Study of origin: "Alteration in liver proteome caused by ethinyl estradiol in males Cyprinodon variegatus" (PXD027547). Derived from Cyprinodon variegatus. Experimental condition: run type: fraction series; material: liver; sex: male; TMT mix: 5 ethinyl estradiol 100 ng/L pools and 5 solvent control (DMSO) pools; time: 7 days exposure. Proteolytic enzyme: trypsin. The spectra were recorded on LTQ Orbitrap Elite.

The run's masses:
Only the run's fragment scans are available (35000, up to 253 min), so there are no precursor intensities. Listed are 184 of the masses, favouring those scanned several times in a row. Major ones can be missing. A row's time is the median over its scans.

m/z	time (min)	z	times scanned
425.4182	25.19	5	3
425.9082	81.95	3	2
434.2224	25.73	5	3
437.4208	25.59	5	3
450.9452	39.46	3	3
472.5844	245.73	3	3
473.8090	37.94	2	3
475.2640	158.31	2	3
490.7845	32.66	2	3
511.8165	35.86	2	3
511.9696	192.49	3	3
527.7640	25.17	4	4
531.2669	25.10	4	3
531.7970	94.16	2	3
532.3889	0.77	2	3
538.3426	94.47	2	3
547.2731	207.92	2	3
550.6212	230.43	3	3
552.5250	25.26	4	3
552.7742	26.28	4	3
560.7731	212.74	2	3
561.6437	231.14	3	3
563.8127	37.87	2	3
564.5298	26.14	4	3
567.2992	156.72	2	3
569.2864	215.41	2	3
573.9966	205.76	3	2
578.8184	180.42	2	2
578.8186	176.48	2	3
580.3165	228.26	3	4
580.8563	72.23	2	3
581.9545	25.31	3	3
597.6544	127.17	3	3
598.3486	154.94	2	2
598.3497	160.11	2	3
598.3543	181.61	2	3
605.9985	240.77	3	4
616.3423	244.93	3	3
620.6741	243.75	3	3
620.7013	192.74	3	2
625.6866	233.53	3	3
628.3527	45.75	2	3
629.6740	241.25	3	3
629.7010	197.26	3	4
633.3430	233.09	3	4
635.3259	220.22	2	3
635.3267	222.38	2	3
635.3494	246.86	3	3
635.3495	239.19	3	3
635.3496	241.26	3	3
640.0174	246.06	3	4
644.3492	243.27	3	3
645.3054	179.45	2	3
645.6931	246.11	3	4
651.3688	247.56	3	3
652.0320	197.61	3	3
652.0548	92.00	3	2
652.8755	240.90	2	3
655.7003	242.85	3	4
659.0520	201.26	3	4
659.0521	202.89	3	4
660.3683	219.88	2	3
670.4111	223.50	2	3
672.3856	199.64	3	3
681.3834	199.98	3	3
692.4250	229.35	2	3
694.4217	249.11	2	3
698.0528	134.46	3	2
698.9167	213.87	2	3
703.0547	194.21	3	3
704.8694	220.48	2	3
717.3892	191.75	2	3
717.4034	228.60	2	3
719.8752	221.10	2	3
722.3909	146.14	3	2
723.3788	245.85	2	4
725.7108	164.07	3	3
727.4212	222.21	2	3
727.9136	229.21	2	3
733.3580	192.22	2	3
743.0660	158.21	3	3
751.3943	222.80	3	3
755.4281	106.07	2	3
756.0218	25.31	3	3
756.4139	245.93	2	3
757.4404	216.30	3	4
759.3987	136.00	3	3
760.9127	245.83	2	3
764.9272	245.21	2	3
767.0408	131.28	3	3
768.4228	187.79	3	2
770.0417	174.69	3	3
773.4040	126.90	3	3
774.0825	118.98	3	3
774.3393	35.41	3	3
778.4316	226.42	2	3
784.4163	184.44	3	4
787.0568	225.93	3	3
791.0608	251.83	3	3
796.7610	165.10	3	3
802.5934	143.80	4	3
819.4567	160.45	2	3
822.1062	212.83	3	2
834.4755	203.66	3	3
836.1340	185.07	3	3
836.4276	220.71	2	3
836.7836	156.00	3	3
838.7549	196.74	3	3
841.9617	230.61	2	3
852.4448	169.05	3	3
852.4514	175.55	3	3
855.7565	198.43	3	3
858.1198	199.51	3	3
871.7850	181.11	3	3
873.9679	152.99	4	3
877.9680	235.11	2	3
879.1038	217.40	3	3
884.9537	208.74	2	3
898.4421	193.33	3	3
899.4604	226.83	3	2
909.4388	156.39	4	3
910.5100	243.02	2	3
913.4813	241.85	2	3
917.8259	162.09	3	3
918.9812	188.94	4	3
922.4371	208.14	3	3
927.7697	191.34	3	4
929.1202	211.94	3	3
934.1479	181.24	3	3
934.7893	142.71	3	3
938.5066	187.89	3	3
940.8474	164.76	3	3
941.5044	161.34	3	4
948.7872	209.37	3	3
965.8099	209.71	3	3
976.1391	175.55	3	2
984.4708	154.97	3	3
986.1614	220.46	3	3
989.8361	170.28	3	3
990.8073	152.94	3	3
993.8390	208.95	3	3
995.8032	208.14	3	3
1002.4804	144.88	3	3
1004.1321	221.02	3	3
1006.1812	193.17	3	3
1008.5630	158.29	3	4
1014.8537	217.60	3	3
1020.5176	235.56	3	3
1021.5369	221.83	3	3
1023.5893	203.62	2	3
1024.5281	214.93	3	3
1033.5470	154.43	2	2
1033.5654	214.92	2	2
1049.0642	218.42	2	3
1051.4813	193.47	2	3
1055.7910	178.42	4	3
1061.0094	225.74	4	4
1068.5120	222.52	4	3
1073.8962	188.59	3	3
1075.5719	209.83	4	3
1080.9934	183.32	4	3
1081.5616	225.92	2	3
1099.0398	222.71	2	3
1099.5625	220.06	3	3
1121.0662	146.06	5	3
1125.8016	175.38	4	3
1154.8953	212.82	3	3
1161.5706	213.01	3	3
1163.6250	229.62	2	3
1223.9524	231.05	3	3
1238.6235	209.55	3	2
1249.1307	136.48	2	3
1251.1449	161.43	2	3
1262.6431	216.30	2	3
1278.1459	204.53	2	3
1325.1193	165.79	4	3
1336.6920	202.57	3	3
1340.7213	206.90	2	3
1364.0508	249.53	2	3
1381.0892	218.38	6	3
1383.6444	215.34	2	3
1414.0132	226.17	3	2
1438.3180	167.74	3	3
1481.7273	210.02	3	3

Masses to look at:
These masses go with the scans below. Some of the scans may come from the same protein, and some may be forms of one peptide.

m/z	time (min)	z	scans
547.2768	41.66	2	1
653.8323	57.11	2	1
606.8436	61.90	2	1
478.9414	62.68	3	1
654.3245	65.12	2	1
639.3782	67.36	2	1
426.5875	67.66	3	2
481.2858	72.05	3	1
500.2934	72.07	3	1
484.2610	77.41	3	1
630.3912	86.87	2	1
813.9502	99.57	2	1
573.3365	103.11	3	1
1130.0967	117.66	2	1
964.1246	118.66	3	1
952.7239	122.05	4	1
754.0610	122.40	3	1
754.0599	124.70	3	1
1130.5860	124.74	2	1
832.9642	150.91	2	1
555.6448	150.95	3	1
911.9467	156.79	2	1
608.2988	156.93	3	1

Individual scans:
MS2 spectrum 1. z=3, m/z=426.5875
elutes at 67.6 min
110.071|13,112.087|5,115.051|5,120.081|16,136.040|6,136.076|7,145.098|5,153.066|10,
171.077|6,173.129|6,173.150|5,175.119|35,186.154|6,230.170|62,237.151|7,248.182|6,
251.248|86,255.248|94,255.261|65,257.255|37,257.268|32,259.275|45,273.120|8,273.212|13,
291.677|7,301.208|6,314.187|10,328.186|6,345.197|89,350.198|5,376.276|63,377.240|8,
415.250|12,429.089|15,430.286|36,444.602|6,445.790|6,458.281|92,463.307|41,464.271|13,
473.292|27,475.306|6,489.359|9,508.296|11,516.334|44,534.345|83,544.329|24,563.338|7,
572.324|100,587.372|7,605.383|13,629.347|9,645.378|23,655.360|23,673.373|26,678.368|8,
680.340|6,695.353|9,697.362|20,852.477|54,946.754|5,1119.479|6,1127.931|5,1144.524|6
Assignment: (+229.16)-DLNTAASK(+229.16)
Est. probability: 0.99
Identified fragments: 230.170 (whole tag); 345.197 (b1); 376.276 (y1); 430.286 (a2); 458.281 (b2); 463.307 (y2); 516.334 (y3-18); 534.345 (y3); 544.329 (a3); 572.324 (b3); 587.372 (y4-18); 605.383 (y4); 645.378 (a4); 655.360 (b4-18); 673.373 (b4)

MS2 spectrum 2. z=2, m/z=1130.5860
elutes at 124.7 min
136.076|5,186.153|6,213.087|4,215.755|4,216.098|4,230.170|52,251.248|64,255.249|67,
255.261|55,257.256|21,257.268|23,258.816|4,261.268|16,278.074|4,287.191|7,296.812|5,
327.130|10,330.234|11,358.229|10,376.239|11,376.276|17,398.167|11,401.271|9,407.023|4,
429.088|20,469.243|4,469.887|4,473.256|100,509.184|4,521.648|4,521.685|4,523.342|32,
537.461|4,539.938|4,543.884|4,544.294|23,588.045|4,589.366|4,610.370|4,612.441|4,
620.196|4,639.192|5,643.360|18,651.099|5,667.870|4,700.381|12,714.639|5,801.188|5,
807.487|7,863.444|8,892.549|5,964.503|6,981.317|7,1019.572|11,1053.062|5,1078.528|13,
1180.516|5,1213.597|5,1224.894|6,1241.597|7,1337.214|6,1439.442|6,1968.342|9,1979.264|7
Assignment: (+229.16)-GAN(+0.98)AVGYTNYPDNAVFK(+229.16)
Est. probability: 0.99
Identified fragments: 136.076 (immonium Y); 230.170 (whole tag); 287.191 (b1); 327.130 (internal PDN); 330.234 (a2); 358.229 (b2); 376.276 (y1); 398.167 (internal PDNA); 473.256 (b3); 523.342 (y2); 544.294 (b4); 643.360 (b5); 700.381 (b6); 807.487 (y5); 863.444 (b7); 964.503 (b8); 1019.572 (y7); 1078.528 (b9); 1213.597 (a10); 1241.597 (b10)

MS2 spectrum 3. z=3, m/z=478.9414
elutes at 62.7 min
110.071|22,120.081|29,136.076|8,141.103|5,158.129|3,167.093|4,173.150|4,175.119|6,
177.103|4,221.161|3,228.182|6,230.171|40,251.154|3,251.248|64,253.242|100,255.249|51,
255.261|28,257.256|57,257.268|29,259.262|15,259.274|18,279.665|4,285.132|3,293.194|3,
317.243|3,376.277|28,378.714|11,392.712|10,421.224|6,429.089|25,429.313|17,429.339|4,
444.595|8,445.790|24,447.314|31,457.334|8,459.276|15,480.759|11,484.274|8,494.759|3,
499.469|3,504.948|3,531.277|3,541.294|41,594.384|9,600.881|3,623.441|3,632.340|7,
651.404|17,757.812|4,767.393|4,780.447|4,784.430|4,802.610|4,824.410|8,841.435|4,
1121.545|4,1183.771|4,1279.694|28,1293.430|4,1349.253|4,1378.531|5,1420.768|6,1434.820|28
Assignment: (+229.16)-RDGPEGFAK(+229.16)
Est. probability: 0.99
Identified fragments: 120.081 (immonium F); 230.171 (whole tag); 251.154 (b2^2); 279.665 (b3^2); 376.277 (y1); 392.712 (b5^2); 421.224 (b6^2); 447.314 (y2); 484.274 (b2-17); 494.759 (b7^2); 541.294 (b3-17); 594.384 (y3); 651.404 (y4); 767.393 (b5-17); 780.447 (y5); 824.410 (b6-17); 841.435 (b6); 1434.820 (prec)

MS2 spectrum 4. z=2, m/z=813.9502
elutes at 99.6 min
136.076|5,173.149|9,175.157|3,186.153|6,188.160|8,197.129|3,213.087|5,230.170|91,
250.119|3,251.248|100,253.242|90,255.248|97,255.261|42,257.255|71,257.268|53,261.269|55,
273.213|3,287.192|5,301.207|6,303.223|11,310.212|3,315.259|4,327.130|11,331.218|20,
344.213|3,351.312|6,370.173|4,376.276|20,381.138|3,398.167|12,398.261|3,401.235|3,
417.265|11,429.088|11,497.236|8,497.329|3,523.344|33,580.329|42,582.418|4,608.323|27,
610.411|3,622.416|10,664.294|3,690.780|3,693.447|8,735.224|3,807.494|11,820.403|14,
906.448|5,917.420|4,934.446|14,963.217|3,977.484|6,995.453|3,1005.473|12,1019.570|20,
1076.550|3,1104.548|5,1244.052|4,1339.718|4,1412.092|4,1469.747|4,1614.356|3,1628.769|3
Against scan 2, the neutral mass is about 633.27 Da lighter. Shared peaks include that scan's y1, y2, y5 and y7. Moved by the same mass: that scan's b10 to 608.323 (b3 here).
Assignment: (+229.16)-TNYPDNAVFK(+229.16)
Est. probability: 0.99
Identified fragments: 136.076 (immonium Y); 230.170 (whole tag); 303.223 (a1); 327.130 (internal PDN); 331.218 (b1); 376.276 (y1); 398.167 (internal PDNA); 417.265 (a2); 497.236 (internal PDNAV); 523.344 (y2); 580.329 (a3); 608.323 (b3); 622.416 (y3); 693.447 (y4); 807.494 (y5); 820.403 (b5); 906.448 (a6); 917.420 (b6-17); 934.446 (b6); 1019.570 (y7); 1076.550 (a8); 1104.548 (b8)

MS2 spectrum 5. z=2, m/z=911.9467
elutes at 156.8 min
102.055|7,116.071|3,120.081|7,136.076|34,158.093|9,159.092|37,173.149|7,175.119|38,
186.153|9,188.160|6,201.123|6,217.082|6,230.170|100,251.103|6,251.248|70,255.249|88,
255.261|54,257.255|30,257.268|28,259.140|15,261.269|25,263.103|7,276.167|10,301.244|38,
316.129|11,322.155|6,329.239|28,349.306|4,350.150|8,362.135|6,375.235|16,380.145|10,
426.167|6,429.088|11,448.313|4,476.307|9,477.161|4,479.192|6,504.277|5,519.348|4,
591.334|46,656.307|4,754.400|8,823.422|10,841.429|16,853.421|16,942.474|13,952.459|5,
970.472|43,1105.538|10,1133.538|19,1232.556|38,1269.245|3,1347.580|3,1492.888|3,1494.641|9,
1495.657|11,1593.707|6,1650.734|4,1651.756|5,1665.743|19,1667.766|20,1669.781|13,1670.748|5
Assignment: (+229.16)-VFDYSEYWEVTR
Est. probability: 0.99
Identified fragments: 102.055 (immonium E); 120.081 (immonium F); 136.076 (immonium Y); 158.093 (y1-17); 159.092 (immonium W); 175.119 (y1); 201.123 (internal VT); 217.082 (internal SE); 230.170 (whole tag); 251.103 (internal YS); 259.140 (y2-17); 263.103 (internal FD); 276.167 (y2); 301.244 (a1); 316.129 (internal WE); 322.155 (internal YW-28); 329.239 (b1); 350.150 (internal YW); 362.135 (internal YSE-18); 375.235 (y3); 380.145 (internal YSE); 426.167 (internal FDY); 448.313 (a2); 476.307 (b2); 479.192 (internal EYW); 504.277 (y4); 591.334 (b3); 754.400 (b4); 823.422 (b5-18); 841.429 (b5); 853.421 (y6); 942.474 (a6); 952.459 (b6-18); 970.472 (b6); 1105.538 (a7); 1133.538 (b7); 1232.556 (y9); 1347.580 (y10); 1494.641 (y11)

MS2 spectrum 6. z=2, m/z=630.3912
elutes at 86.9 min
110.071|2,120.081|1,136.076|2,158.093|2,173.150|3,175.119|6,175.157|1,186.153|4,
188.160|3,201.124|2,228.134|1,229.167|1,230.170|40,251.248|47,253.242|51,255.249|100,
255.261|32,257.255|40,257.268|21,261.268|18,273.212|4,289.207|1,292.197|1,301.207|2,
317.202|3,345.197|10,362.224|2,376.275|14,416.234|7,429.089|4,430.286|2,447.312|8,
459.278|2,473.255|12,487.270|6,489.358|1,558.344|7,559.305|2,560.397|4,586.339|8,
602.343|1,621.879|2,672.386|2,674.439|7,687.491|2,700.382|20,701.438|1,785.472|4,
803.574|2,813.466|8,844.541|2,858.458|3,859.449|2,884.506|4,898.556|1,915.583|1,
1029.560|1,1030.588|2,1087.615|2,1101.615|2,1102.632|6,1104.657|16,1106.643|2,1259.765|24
Assignment: (+229.16)-ADAVNLAK(+229.16)
Est. probability: 0.99
Identified fragments: 230.170 (whole tag); 273.212 (a1); 301.207 (b1); 376.275 (y1); 416.234 (b2); 430.286 (y2-17); 447.312 (y2); 459.278 (a3); 487.270 (b3); 558.344 (a4); 560.397 (y3); 586.339 (b4); 621.879 (prec-17^2); 672.386 (a5); 674.439 (y4); 700.382 (b5); 785.472 (a6); 813.466 (b6); 844.541 (y6); 884.506 (b7); 1259.765 (prec)

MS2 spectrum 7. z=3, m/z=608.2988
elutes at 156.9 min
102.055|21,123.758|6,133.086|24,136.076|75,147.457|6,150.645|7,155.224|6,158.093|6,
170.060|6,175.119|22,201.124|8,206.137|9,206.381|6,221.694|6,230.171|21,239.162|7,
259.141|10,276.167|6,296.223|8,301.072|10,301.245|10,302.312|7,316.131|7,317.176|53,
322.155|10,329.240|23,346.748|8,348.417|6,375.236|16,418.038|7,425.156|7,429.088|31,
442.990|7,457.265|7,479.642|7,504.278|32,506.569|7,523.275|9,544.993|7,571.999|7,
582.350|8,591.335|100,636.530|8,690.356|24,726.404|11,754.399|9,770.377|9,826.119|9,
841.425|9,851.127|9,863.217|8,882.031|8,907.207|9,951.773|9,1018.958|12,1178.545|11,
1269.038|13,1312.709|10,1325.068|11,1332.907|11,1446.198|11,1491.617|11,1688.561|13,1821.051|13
The same neutral mass as scan 5, in a different charge state and at about the same time. The peaks in common include scan 5's b1, b3, b4, b5, y1, y2, y3 and y4.
Assignment: (+229.16)-VFDYSEYWEVTR
Est. probability: 0.99
Identified fragments: 102.055 (immonium E); 136.076 (immonium Y); 158.093 (y1-17); 175.119 (y1); 230.171 (whole tag); 259.141 (y2-17); 276.167 (y2); 301.245 (a1); 329.240 (b1); 375.236 (y3); 504.278 (y4); 591.335 (b3); 690.356 (y5); 726.404 (a4); 754.399 (b4); 841.425 (b5)

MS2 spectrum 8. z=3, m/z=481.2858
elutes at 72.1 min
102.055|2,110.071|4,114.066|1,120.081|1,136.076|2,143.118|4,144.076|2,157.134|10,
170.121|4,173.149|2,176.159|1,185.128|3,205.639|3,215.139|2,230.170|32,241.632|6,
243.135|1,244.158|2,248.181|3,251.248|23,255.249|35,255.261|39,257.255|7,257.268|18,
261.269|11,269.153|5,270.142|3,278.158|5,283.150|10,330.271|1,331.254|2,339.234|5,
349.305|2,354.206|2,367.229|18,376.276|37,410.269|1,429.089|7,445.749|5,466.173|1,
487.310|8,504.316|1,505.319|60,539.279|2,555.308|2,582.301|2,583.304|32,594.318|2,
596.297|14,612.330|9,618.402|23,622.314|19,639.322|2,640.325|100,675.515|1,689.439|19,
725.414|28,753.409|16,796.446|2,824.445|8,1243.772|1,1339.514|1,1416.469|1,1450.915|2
Assignment: (+229.16)-HDTGIALEK(+229.16)
Est. probability: 0.99
Identified fragments: 102.055 (immonium E); 110.071 (immonium H); 157.134 (internal IA-28); 185.128 (internal IA); 215.139 (internal LE-28); 230.170 (whole tag); 241.632 (b2^2); 243.135 (internal LE); 244.158 (y2-18^2); 283.150 (b3-18^2); 339.234 (a1); 367.229 (b1); 376.276 (y1); 487.310 (y2-18); 505.319 (y2); 555.308 (a3); 583.304 (b3); 612.330 (a4); 618.402 (y3); 622.314 (b4-18); 640.325 (b4); 689.439 (y4); 725.414 (a5); 753.409 (b5); 796.446 (a6); 824.445 (b6)

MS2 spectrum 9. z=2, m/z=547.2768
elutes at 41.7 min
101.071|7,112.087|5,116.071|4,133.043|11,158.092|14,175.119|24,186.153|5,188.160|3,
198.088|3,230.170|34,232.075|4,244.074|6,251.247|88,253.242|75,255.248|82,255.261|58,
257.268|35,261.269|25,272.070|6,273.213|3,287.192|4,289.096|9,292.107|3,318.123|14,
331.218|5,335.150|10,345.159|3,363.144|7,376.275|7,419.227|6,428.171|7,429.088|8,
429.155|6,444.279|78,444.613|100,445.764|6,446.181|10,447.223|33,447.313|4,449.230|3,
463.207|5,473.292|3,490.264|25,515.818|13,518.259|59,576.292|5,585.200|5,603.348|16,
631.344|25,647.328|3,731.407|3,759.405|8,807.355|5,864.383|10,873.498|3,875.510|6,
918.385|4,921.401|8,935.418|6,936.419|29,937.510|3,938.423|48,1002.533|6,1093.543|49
Assignment: (+229.16)-GC(+57.02)AIQC(+57.02)R
Est. probability: 0.99
Identified fragments: 101.071 (immonium Q); 112.087 (immonium R-17); 133.043 (immonium C(cam)); 158.092 (y1-17); 175.119 (y1); 230.170 (whole tag); 287.192 (b1); 318.123 (y2-17); 335.150 (y2); 345.159 (internal C(+57.02)AI); 419.227 (a2); 446.181 (y3-17); 447.223 (b2); 463.207 (y3); 490.264 (a3); 518.259 (b3); 576.292 (y4); 603.348 (a4); 631.344 (b4); 647.328 (y5); 731.407 (a5); 759.405 (b5); 807.355 (y6); 1093.543 (prec)

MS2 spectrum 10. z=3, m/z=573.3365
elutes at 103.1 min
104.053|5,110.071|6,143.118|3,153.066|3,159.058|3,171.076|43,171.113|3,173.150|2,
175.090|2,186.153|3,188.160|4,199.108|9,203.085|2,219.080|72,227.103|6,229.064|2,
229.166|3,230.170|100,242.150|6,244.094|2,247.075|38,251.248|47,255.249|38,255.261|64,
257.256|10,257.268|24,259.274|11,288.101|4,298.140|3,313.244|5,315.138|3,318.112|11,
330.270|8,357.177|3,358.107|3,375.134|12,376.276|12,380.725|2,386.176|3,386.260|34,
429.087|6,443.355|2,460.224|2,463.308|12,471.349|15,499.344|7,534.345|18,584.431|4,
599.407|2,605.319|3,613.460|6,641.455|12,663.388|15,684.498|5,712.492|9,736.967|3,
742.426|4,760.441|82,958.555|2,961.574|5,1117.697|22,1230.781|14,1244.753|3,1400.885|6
Assignment: DMAGLLK(+229.16)PEASK(+229.16)
Est. probability: 0.99
Identified fragments: 104.053 (immonium M); 219.080 (a2); 229.064 (b2-18); 230.170 (whole tag); 242.150 (internal AGL); 247.075 (b2); 298.140 (internal PEA); 318.112 (b3); 375.134 (b4); 376.276 (y1); 380.725 (y5^2); 463.308 (y2); 534.345 (y3); 584.431 (internal LLK(+229.16)); 641.455 (internal GLLK(+229.16)); 663.388 (y4); 742.426 (y5-18); 760.441 (y5); 958.555 (b7); 1117.697 (y6); 1230.781 (y7); 1400.885 (y9)

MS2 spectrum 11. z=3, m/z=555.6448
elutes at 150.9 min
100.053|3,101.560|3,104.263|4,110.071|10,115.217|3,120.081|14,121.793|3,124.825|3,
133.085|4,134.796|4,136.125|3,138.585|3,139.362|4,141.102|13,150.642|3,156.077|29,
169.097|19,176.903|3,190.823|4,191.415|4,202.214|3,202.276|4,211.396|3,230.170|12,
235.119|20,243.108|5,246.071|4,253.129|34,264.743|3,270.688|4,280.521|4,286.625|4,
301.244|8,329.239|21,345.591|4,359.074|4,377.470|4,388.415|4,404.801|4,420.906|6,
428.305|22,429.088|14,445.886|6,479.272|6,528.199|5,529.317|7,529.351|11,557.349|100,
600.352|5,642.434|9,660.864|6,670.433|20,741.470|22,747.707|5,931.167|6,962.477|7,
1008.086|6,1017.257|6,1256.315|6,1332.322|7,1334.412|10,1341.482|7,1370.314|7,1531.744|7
Assignment: (+229.16)-VVEIAPAFQLDPH
Est. probability: 0.99
Identified fragments: 110.071 (immonium H); 120.081 (immonium F); 141.102 (internal AP-28); 156.077 (y1); 169.097 (internal AP); 230.170 (whole tag); 235.119 (y2-18); 253.129 (y2); 301.244 (a1); 329.239 (b1); 428.305 (b2); 529.351 (a3); 557.349 (b3); 642.434 (a4); 670.433 (b4); 741.470 (b5)

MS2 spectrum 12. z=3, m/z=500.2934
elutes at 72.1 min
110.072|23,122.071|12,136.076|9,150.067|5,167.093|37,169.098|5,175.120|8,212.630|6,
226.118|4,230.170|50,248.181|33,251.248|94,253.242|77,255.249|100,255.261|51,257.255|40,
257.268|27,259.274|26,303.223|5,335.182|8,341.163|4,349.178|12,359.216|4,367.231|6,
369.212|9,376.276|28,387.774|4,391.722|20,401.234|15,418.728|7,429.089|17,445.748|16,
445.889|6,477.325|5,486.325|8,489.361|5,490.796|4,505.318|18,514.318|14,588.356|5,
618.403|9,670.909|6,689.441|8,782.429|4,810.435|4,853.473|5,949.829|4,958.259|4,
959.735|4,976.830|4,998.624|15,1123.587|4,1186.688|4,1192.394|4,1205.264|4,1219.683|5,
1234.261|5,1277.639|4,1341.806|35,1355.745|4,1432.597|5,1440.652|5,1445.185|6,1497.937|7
Assignment: (+229.16)-H(+57.02)DTGIALEK(+229.16)
Est. probability: 0.30
Next best: (+229.16)-HD(+57.02)TGIALEK(+229.16) - 0.05; something unlisted - 0.65
Identified fragments for the first candidate: 110.072 (immonium H); 212.630 (b1^2); 230.170 (whole tag); 349.178 (b4^2); 376.276 (y1); 505.318 (y2); 618.403 (y3); 689.441 (y4); 810.435 (b5); 1123.587 (b8)

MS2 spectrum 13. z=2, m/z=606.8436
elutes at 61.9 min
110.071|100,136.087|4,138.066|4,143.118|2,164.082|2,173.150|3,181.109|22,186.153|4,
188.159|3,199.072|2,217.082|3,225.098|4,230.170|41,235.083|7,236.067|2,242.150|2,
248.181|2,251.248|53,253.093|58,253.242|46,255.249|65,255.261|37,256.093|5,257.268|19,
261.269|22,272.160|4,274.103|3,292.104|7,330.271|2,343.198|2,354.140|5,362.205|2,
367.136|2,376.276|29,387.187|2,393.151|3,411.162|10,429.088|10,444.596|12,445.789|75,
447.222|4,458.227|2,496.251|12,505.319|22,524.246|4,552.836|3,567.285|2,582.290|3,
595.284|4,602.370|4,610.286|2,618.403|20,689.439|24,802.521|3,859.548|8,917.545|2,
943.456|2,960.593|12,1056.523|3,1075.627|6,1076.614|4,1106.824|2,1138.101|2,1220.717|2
Relative to scan 8, the neutral mass is about 229.16 Da lighter. The peaks in common include that scan's y1, y2, y3 and y4. Shifted by that mass: that scan's b3 to 354.140, b4 to 411.162, b5 to 524.246, b6 to 595.284.
Assignment: HDTGIALEK(+229.16)
Est. probability: 0.99
Identified fragments: 110.071 (immonium H); 225.098 (a2); 230.170 (whole tag); 235.083 (b2-18); 242.150 (internal GIA); 253.093 (b2); 256.093 (internal DTG-18); 272.160 (internal TGI); 274.103 (internal DTG); 343.198 (internal TGIA); 354.140 (b3); 376.276 (y1); 387.187 (internal DTGI); 393.151 (b4-18); 411.162 (b4); 496.251 (a5); 505.319 (y2); 524.246 (b5); 567.285 (a6); 595.284 (b6); 618.403 (y3); 689.439 (y4); 802.521 (y5); 859.548 (y6); 960.593 (y7); 1075.627 (y8)

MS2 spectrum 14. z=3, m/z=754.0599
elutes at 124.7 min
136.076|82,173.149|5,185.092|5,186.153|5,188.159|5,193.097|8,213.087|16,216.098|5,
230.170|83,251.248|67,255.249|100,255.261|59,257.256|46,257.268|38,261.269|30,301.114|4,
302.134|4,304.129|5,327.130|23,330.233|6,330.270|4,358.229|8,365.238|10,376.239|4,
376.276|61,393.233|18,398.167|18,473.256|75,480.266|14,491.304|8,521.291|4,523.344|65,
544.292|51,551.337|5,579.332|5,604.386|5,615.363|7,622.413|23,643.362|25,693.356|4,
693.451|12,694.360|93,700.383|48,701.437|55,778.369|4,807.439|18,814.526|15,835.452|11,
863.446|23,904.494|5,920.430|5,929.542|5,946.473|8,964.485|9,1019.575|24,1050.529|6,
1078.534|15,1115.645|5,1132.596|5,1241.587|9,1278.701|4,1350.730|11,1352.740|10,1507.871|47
Same neutral mass as scan 2, at another charge and at about the same time. Recurring here: that scan's b4, b5, b6, b7, b9, y1, y2 and y7.
Assignment: (+229.16)-GAN(+0.98)AVGYTNYPDNAVFK(+229.16)
Est. probability: 0.99
Identified fragments: 136.076 (immonium Y); 230.170 (whole tag); 301.114 (internal DNA); 327.130 (internal PDN); 330.233 (a2); 358.229 (b2); 376.276 (y1); 398.167 (internal PDNA); 473.256 (b3); 523.344 (y2); 544.292 (b4); 615.363 (a5); 622.413 (y3); 643.362 (b5); 693.451 (y4); 700.383 (b6); 835.452 (a7); 863.446 (b7); 1019.575 (y7); 1078.534 (b9)

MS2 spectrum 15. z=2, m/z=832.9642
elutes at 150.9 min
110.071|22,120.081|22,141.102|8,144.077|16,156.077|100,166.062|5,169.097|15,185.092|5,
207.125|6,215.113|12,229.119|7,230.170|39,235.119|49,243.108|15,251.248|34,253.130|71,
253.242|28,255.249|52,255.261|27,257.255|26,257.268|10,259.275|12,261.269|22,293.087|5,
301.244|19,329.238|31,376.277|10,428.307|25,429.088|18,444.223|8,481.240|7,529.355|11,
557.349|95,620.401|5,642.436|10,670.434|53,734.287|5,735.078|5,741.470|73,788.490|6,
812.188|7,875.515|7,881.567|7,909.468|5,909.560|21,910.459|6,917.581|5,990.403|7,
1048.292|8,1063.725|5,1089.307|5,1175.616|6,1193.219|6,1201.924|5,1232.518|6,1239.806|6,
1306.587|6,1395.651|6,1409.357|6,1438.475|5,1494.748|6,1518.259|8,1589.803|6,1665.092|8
The same neutral mass as scan 11, at another charge and at about the same time. The peaks in common include scan 11's b1, b2, b3, b4, b5, y1 and y2.
Assignment: (+229.16)-VVEIAPAFQLDPH
Est. probability: 0.99
Identified fragments: 110.071 (immonium H); 120.081 (immonium F); 141.102 (internal AP-28); 156.077 (y1); 169.097 (internal AP); 229.119 (internal VE); 230.170 (whole tag); 235.119 (y2-18); 253.130 (y2); 301.244 (a1); 329.238 (b1); 428.307 (b2); 444.223 (internal PAFQ); 481.240 (y4); 529.355 (a3); 557.349 (b3); 642.436 (a4); 670.434 (b4); 741.470 (b5); 881.567 (a7); 909.560 (b7)

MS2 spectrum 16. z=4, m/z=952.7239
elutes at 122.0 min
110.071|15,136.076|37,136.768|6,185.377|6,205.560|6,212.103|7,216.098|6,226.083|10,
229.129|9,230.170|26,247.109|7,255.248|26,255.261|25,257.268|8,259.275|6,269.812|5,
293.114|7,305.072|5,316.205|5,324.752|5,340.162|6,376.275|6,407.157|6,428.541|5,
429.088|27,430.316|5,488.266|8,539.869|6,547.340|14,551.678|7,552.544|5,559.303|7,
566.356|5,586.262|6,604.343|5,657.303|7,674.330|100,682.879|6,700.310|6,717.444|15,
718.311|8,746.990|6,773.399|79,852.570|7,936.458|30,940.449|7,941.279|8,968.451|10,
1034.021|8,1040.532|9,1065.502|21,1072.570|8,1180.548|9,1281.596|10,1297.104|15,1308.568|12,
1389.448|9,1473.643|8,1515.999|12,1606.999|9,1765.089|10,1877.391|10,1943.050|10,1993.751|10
Assignment: (+229.16)-SGNADVYENEIPGGQYTNLHFQAHSMGLGNK(+229.16) via the M+1 peak
Est. probability: 0.85
Next best: something unlisted - 0.15
Identified fragments: 110.071 (immonium H); 136.076 (immonium Y); 212.103 (internal PGG); 216.098 (internal TN); 230.170 (whole tag); 293.114 (internal YE); 340.162 (internal PGGQ); 376.275 (y1); 407.157 (internal YEN); 488.266 (b3); 547.340 (y3); 559.303 (b4); 657.303 (b5-17); 674.330 (b5); 717.444 (y5); 773.399 (b6); 936.458 (b7); 1065.502 (b8); 1072.570 (y8)

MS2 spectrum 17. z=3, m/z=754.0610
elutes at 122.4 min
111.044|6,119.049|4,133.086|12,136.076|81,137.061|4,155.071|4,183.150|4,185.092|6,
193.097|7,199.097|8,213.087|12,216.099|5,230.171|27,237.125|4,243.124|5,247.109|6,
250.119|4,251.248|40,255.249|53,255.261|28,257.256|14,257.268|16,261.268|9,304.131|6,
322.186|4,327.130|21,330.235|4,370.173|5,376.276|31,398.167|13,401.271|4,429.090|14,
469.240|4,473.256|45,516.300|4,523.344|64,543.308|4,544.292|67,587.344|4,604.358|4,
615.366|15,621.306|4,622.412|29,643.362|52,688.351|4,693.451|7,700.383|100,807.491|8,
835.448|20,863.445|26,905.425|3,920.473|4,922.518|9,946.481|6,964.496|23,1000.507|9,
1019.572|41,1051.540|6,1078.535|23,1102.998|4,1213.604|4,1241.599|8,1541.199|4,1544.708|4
The same precursor as scan 14, but 2 min earlier. Shared peaks include that scan's b6, b7, b9, y1, y2, y3, y4 and y7.
Assignment: (+229.16)-GAN(+0.98)AVGYTNYPDNAVFK(+229.16)
Est. probability: 0.95
Identified fragments: 136.076 (immonium Y); 185.092 (internal PD-28); 213.087 (internal PD); 216.099 (internal TN); 230.171 (whole tag); 327.130 (internal PDN); 330.235 (a2); 376.276 (y1); 398.167 (internal PDNA); 473.256 (b3); 516.300 (a4); 523.344 (y2); 544.292 (b4); 615.366 (a5); 622.412 (y3); 643.362 (b5); 693.451 (y4); 700.383 (b6); 807.491 (y5); 835.448 (a7); 863.445 (b7); 922.518 (y6); 946.481 (b8-18); 964.496 (b8); 1019.572 (y7); 1078.535 (b9); 1213.604 (a10); 1241.599 (b10)

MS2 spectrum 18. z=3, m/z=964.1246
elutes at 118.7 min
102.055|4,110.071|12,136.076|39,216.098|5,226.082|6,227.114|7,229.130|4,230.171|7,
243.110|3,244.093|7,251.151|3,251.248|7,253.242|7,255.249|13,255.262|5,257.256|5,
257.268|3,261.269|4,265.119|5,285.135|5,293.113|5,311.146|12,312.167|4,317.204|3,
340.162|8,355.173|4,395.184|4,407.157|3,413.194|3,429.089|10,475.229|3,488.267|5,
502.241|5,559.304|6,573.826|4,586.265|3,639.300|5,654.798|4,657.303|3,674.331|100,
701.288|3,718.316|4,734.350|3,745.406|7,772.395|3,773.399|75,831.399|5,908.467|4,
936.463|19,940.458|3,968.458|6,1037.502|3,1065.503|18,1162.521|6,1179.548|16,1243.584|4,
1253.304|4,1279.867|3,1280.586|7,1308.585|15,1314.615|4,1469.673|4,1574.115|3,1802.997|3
Assignment: (+229.16)-SGNADVYENEIPGGQYTNLHFQAH
Est. probability: 0.99
Identified fragments: 102.055 (immonium E); 110.071 (immonium H); 136.076 (immonium Y); 216.098 (internal TN); 226.082 (internal EN-18); 227.114 (y2); 230.171 (whole tag); 243.110 (y4-17^2); 244.093 (internal EN); 251.151 (internal LH); 265.119 (internal YT); 285.135 (internal HF); 293.113 (internal YE); 317.204 (b1); 340.162 (internal PGGQ); 355.173 (y3); 407.157 (internal YEN); 413.194 (internal HFQ); 488.267 (b3); 502.241 (y4); 559.304 (b4); 639.300 (y5); 657.303 (b5-17); 674.331 (b5); 745.406 (a6); 773.399 (b6); 908.467 (a7); 936.463 (b7); 1065.503 (b8); 1162.521 (b9-17); 1179.548 (b9); 1308.585 (b10)

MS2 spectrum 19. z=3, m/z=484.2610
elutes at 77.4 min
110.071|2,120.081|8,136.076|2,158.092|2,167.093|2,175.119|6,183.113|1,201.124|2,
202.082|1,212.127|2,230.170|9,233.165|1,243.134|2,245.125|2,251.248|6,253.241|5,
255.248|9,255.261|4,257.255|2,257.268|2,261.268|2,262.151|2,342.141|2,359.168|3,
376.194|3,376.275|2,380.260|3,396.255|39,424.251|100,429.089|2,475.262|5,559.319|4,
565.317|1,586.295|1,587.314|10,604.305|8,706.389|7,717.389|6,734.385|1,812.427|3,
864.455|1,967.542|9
Assignment: (+229.16)-H(+57.02)YFIEVNSR
Est. probability: 0.90
Identified fragments: 110.071 (immonium H); 120.081 (immonium F); 136.076 (immonium Y); 158.092 (y1-17); 175.119 (y1); 202.082 (internal NS); 230.170 (whole tag); 243.134 (internal IE); 245.125 (y2-17); 262.151 (y2); 359.168 (y3-17); 376.194 (y3); 396.255 (a1); 424.251 (b1); 475.262 (y4); 559.319 (a2); 586.295 (y5-18); 587.314 (b2); 604.305 (y5); 706.389 (a3); 717.389 (y6); 734.385 (b3); 864.455 (y7)

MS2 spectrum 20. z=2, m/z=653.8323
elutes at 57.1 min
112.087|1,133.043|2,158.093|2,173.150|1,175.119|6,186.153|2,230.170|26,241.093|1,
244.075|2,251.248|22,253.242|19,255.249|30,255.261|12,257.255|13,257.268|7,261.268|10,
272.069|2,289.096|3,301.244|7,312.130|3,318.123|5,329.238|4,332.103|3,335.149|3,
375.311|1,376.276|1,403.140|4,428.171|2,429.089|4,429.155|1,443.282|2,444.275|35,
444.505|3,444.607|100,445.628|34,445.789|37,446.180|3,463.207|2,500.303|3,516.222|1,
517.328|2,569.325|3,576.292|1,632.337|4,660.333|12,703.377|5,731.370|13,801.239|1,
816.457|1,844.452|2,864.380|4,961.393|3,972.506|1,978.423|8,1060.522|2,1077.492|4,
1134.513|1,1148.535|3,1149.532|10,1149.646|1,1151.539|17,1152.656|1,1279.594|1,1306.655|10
Against scan 9, this peptide measures about 213.11 Da heavier. Shared peaks include scan 9's y1, y2, y3 and y4. Shifted by that mass: scan 9's b1 to 500.303 (b3 here), b2 to 660.333 (b4 here), b3 to 731.370 (b5 here), b4 to 844.452 (b6 here), b5 to 972.506 (b7 here).
Assignment: (+229.16)-VNGC(+57.02)AIQC(+57.02)R
Est. probability: 0.99
Identified fragments: 112.087 (immonium R-17); 133.043 (immonium C(cam)); 158.093 (y1-17); 175.119 (y1); 230.170 (whole tag); 301.244 (a1); 318.123 (y2-17); 329.238 (b1); 335.149 (y2); 443.282 (b2); 446.180 (y3-17); 463.207 (y3); 500.303 (b3); 576.292 (y4); 632.337 (a4); 660.333 (b4); 703.377 (a5); 731.370 (b5); 816.457 (a6); 844.452 (b6); 864.380 (y7); 961.393 (y8-17); 972.506 (b7); 978.423 (y8); 1306.655 (prec)

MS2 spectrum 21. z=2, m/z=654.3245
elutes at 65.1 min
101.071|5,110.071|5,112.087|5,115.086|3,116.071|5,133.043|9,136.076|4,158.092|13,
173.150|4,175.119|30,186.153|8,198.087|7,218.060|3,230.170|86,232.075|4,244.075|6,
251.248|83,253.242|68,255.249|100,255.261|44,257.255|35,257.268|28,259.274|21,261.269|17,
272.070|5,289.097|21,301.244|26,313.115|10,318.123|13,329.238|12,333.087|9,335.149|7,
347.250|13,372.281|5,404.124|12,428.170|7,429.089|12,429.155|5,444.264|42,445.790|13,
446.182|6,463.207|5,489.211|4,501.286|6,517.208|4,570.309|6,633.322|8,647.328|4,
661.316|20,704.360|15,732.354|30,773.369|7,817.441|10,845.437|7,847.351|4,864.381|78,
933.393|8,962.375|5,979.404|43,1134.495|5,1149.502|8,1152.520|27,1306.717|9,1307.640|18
Compared with scan 20, this peptide measures about 0.98 Da heavier. The peaks in common include scan 20's b1, y1, y2, y3 and y7. Moved by the same mass: scan 20's b2 to 444.264, b3 to 501.286, b4 to 661.316, b5 to 732.354, b6 to 845.437.
Assignment: (+229.16)-VN(+0.98)GC(+57.02)AIQC(+57.02)R
Est. probability: 0.99
Identified fragments: 101.071 (immonium Q); 112.087 (immonium R-17); 133.043 (immonium C(cam)); 158.092 (y1-17); 175.119 (y1); 230.170 (whole tag); 289.097 (internal GC(+57.02)A); 301.244 (a1); 318.123 (y2-17); 329.238 (b1); 333.087 (internal N(+0.98)GC(+57.02)); 335.149 (y2); 404.124 (internal N(+0.98)GC(+57.02)A); 444.264 (b2); 446.182 (y3-17); 463.207 (y3); 501.286 (b3); 633.322 (a4); 647.328 (y5); 661.316 (b4); 704.360 (a5); 732.354 (b5); 817.441 (a6); 845.437 (b6); 847.351 (y7-17); 864.381 (y7); 962.375 (y8-17); 979.404 (y8); 1307.640 (prec)

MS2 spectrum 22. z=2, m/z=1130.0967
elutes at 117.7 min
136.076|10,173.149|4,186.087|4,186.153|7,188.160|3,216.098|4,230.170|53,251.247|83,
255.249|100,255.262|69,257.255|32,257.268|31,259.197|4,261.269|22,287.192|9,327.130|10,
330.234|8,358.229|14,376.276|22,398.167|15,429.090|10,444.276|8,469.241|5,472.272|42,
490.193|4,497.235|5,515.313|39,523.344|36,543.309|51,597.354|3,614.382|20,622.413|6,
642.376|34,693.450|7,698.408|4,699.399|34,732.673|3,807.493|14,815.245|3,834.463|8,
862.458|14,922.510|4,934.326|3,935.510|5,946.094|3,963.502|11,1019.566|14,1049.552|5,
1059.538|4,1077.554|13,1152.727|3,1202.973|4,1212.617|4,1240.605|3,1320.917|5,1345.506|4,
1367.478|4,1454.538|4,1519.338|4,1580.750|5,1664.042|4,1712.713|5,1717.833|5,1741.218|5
Against scan 2, the neutral mass is about 0.98 Da lighter. Shared peaks include that scan's b1, b2, y1, y2, y5 and y7. Shifted by that mass: that scan's b3 to 472.272, b4 to 543.309, b5 to 642.376, b6 to 699.399, b7 to 862.458.
Assignment: (+229.16)-GANAVGYTNYPDNAVFK(+229.16)
Est. probability: 0.99
Identified fragments: 136.076 (immonium Y); 230.170 (whole tag); 259.197 (a1); 287.192 (b1); 327.130 (internal PDN); 330.234 (a2); 358.229 (b2); 376.276 (y1); 398.167 (internal PDNA); 444.276 (a3); 472.272 (b3); 490.193 (internal NYPD); 497.235 (internal PDNAV); 515.313 (a4); 523.344 (y2); 543.309 (b4); 614.382 (a5); 622.413 (y3); 642.376 (b5); 693.450 (y4); 699.399 (b6); 807.493 (y5); 834.463 (a7); 862.458 (b7); 935.510 (a8); 963.502 (b8); 1019.566 (y7); 1049.552 (a9); 1059.538 (b9-18); 1077.554 (b9); 1212.617 (a10); 1240.605 (b10)

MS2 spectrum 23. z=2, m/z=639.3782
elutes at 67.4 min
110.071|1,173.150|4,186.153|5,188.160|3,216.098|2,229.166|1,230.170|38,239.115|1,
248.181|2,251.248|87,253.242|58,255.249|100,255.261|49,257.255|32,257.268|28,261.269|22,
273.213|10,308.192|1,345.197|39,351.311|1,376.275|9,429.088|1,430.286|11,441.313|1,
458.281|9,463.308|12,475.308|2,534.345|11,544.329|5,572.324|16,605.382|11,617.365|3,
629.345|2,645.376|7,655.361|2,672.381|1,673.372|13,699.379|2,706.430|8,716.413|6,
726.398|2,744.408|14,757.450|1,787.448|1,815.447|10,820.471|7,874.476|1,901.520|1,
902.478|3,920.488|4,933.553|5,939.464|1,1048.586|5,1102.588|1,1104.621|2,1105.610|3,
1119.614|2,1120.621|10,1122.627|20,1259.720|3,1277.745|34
Same neutral mass as scan 1, at another charge and at about the same time. Recurring here: scan 1's b1, b2, b3, b4, y1, y2, y3 and y4.
Assignment: (+229.16)-DLNTAASK(+229.16)
Est. probability: 0.99
Identified fragments: 230.170 (whole tag); 345.197 (b1); 376.275 (y1); 430.286 (a2); 458.281 (b2); 463.308 (y2); 534.345 (y3); 544.329 (a3); 572.324 (b3); 605.382 (y4); 645.376 (a4); 655.361 (b4-18); 673.372 (b4); 706.430 (y5); 716.413 (a5); 726.398 (b5-18); 744.408 (b5); 787.448 (a6); 815.447 (b6); 820.471 (y6); 902.478 (b7); 933.553 (y7); 1277.745 (prec)

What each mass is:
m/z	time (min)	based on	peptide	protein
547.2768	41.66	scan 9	(+229.16)-GC(+57.02)AIQC(+57.02)R	Pyruvate carboxylase (A0A3Q2FYH2)
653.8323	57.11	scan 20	(+229.16)-VNGC(+57.02)AIQC(+57.02)R	Pyruvate carboxylase (A0A3Q2FYH2)
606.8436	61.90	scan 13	HDTGIALEK(+229.16)	Pyruvate carboxylase (A0A3Q2FYH2)
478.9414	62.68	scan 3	(+229.16)-RDGPEGFAK(+229.16)	Pyruvate carboxylase (A0A3Q2FYH2)
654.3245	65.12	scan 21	(+229.16)-VN(+0.98)GC(+57.02)AIQC(+57.02)R	Pyruvate carboxylase (A0A3Q2FYH2)
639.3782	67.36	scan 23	(+229.16)-DLNTAASK(+229.16)	Pyruvate carboxylase (A0A3Q2FYH2)
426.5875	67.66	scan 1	(+229.16)-DLNTAASK(+229.16)	Pyruvate carboxylase (A0A3Q2FYH2)
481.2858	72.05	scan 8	(+229.16)-HDTGIALEK(+229.16)	Pyruvate carboxylase (A0A3Q2FYH2)
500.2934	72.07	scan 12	(+229.16)-H(+57.02)DTGIALEK(+229.16) (only a guess)	Pyruvate carboxylase (A0A3Q2FYH2), if the peptide is right
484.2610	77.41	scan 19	(+229.16)-H(+57.02)YFIEVNSR	Pyruvate carboxylase (A0A3Q2FYH2)
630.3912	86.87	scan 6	(+229.16)-ADAVNLAK(+229.16)	Pyruvate carboxylase (A0A3Q2FYH2)
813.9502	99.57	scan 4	(+229.16)-TNYPDNAVFK(+229.16)	Pyruvate carboxylase (A0A3Q2FYH2)
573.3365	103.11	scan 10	DMAGLLK(+229.16)PEASK(+229.16)	Pyruvate carboxylase (A0A3Q2FYH2)
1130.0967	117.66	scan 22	(+229.16)-GANAVGYTNYPDNAVFK(+229.16)	Pyruvate carboxylase (A0A3Q2FYH2)
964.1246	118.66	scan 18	(+229.16)-SGNADVYENEIPGGQYTNLHFQAH	Pyruvate carboxylase (A0A3Q2FYH2)
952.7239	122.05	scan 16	(+229.16)-SGNADVYENEIPGGQYTNLHFQAHSMGLGNK(+229.16) via the M+1 peak	Pyruvate carboxylase (A0A3Q2FYH2)
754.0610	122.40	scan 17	(+229.16)-GAN(+0.98)AVGYTNYPDNAVFK(+229.16)	Pyruvate carboxylase (A0A3Q2FYH2)
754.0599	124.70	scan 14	(+229.16)-GAN(+0.98)AVGYTNYPDNAVFK(+229.16)	Pyruvate carboxylase (A0A3Q2FYH2)
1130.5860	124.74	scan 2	(+229.16)-GAN(+0.98)AVGYTNYPDNAVFK(+229.16)	Pyruvate carboxylase (A0A3Q2FYH2)
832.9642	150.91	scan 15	(+229.16)-VVEIAPAFQLDPH	Pyruvate carboxylase (A0A3Q2FYH2)
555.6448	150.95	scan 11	(+229.16)-VVEIAPAFQLDPH	Pyruvate carboxylase (A0A3Q2FYH2)
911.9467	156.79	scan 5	(+229.16)-VFDYSEYWEVTR	Pyruvate carboxylase (A0A3Q2FYH2)
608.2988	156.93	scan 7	(+229.16)-VFDYSEYWEVTR	Pyruvate carboxylase (A0A3Q2FYH2)

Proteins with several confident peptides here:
- Scans 1, 2, 3, 4, 5, 6, 7, 8, 9, 10, 11, 13, 14, 15, 16, 17, 18, 19, 20, 21, 22 and 23: 14 peptides of Pyruvate carboxylase (A0A3Q2FYH2). These scans cover residues 275-287, 294-301, 321-329, 370-378, 436-443, 548-556, 646-662, 743-754, 823-843 and 857-887 of its 1180 residues. Scan 12 may belong here too.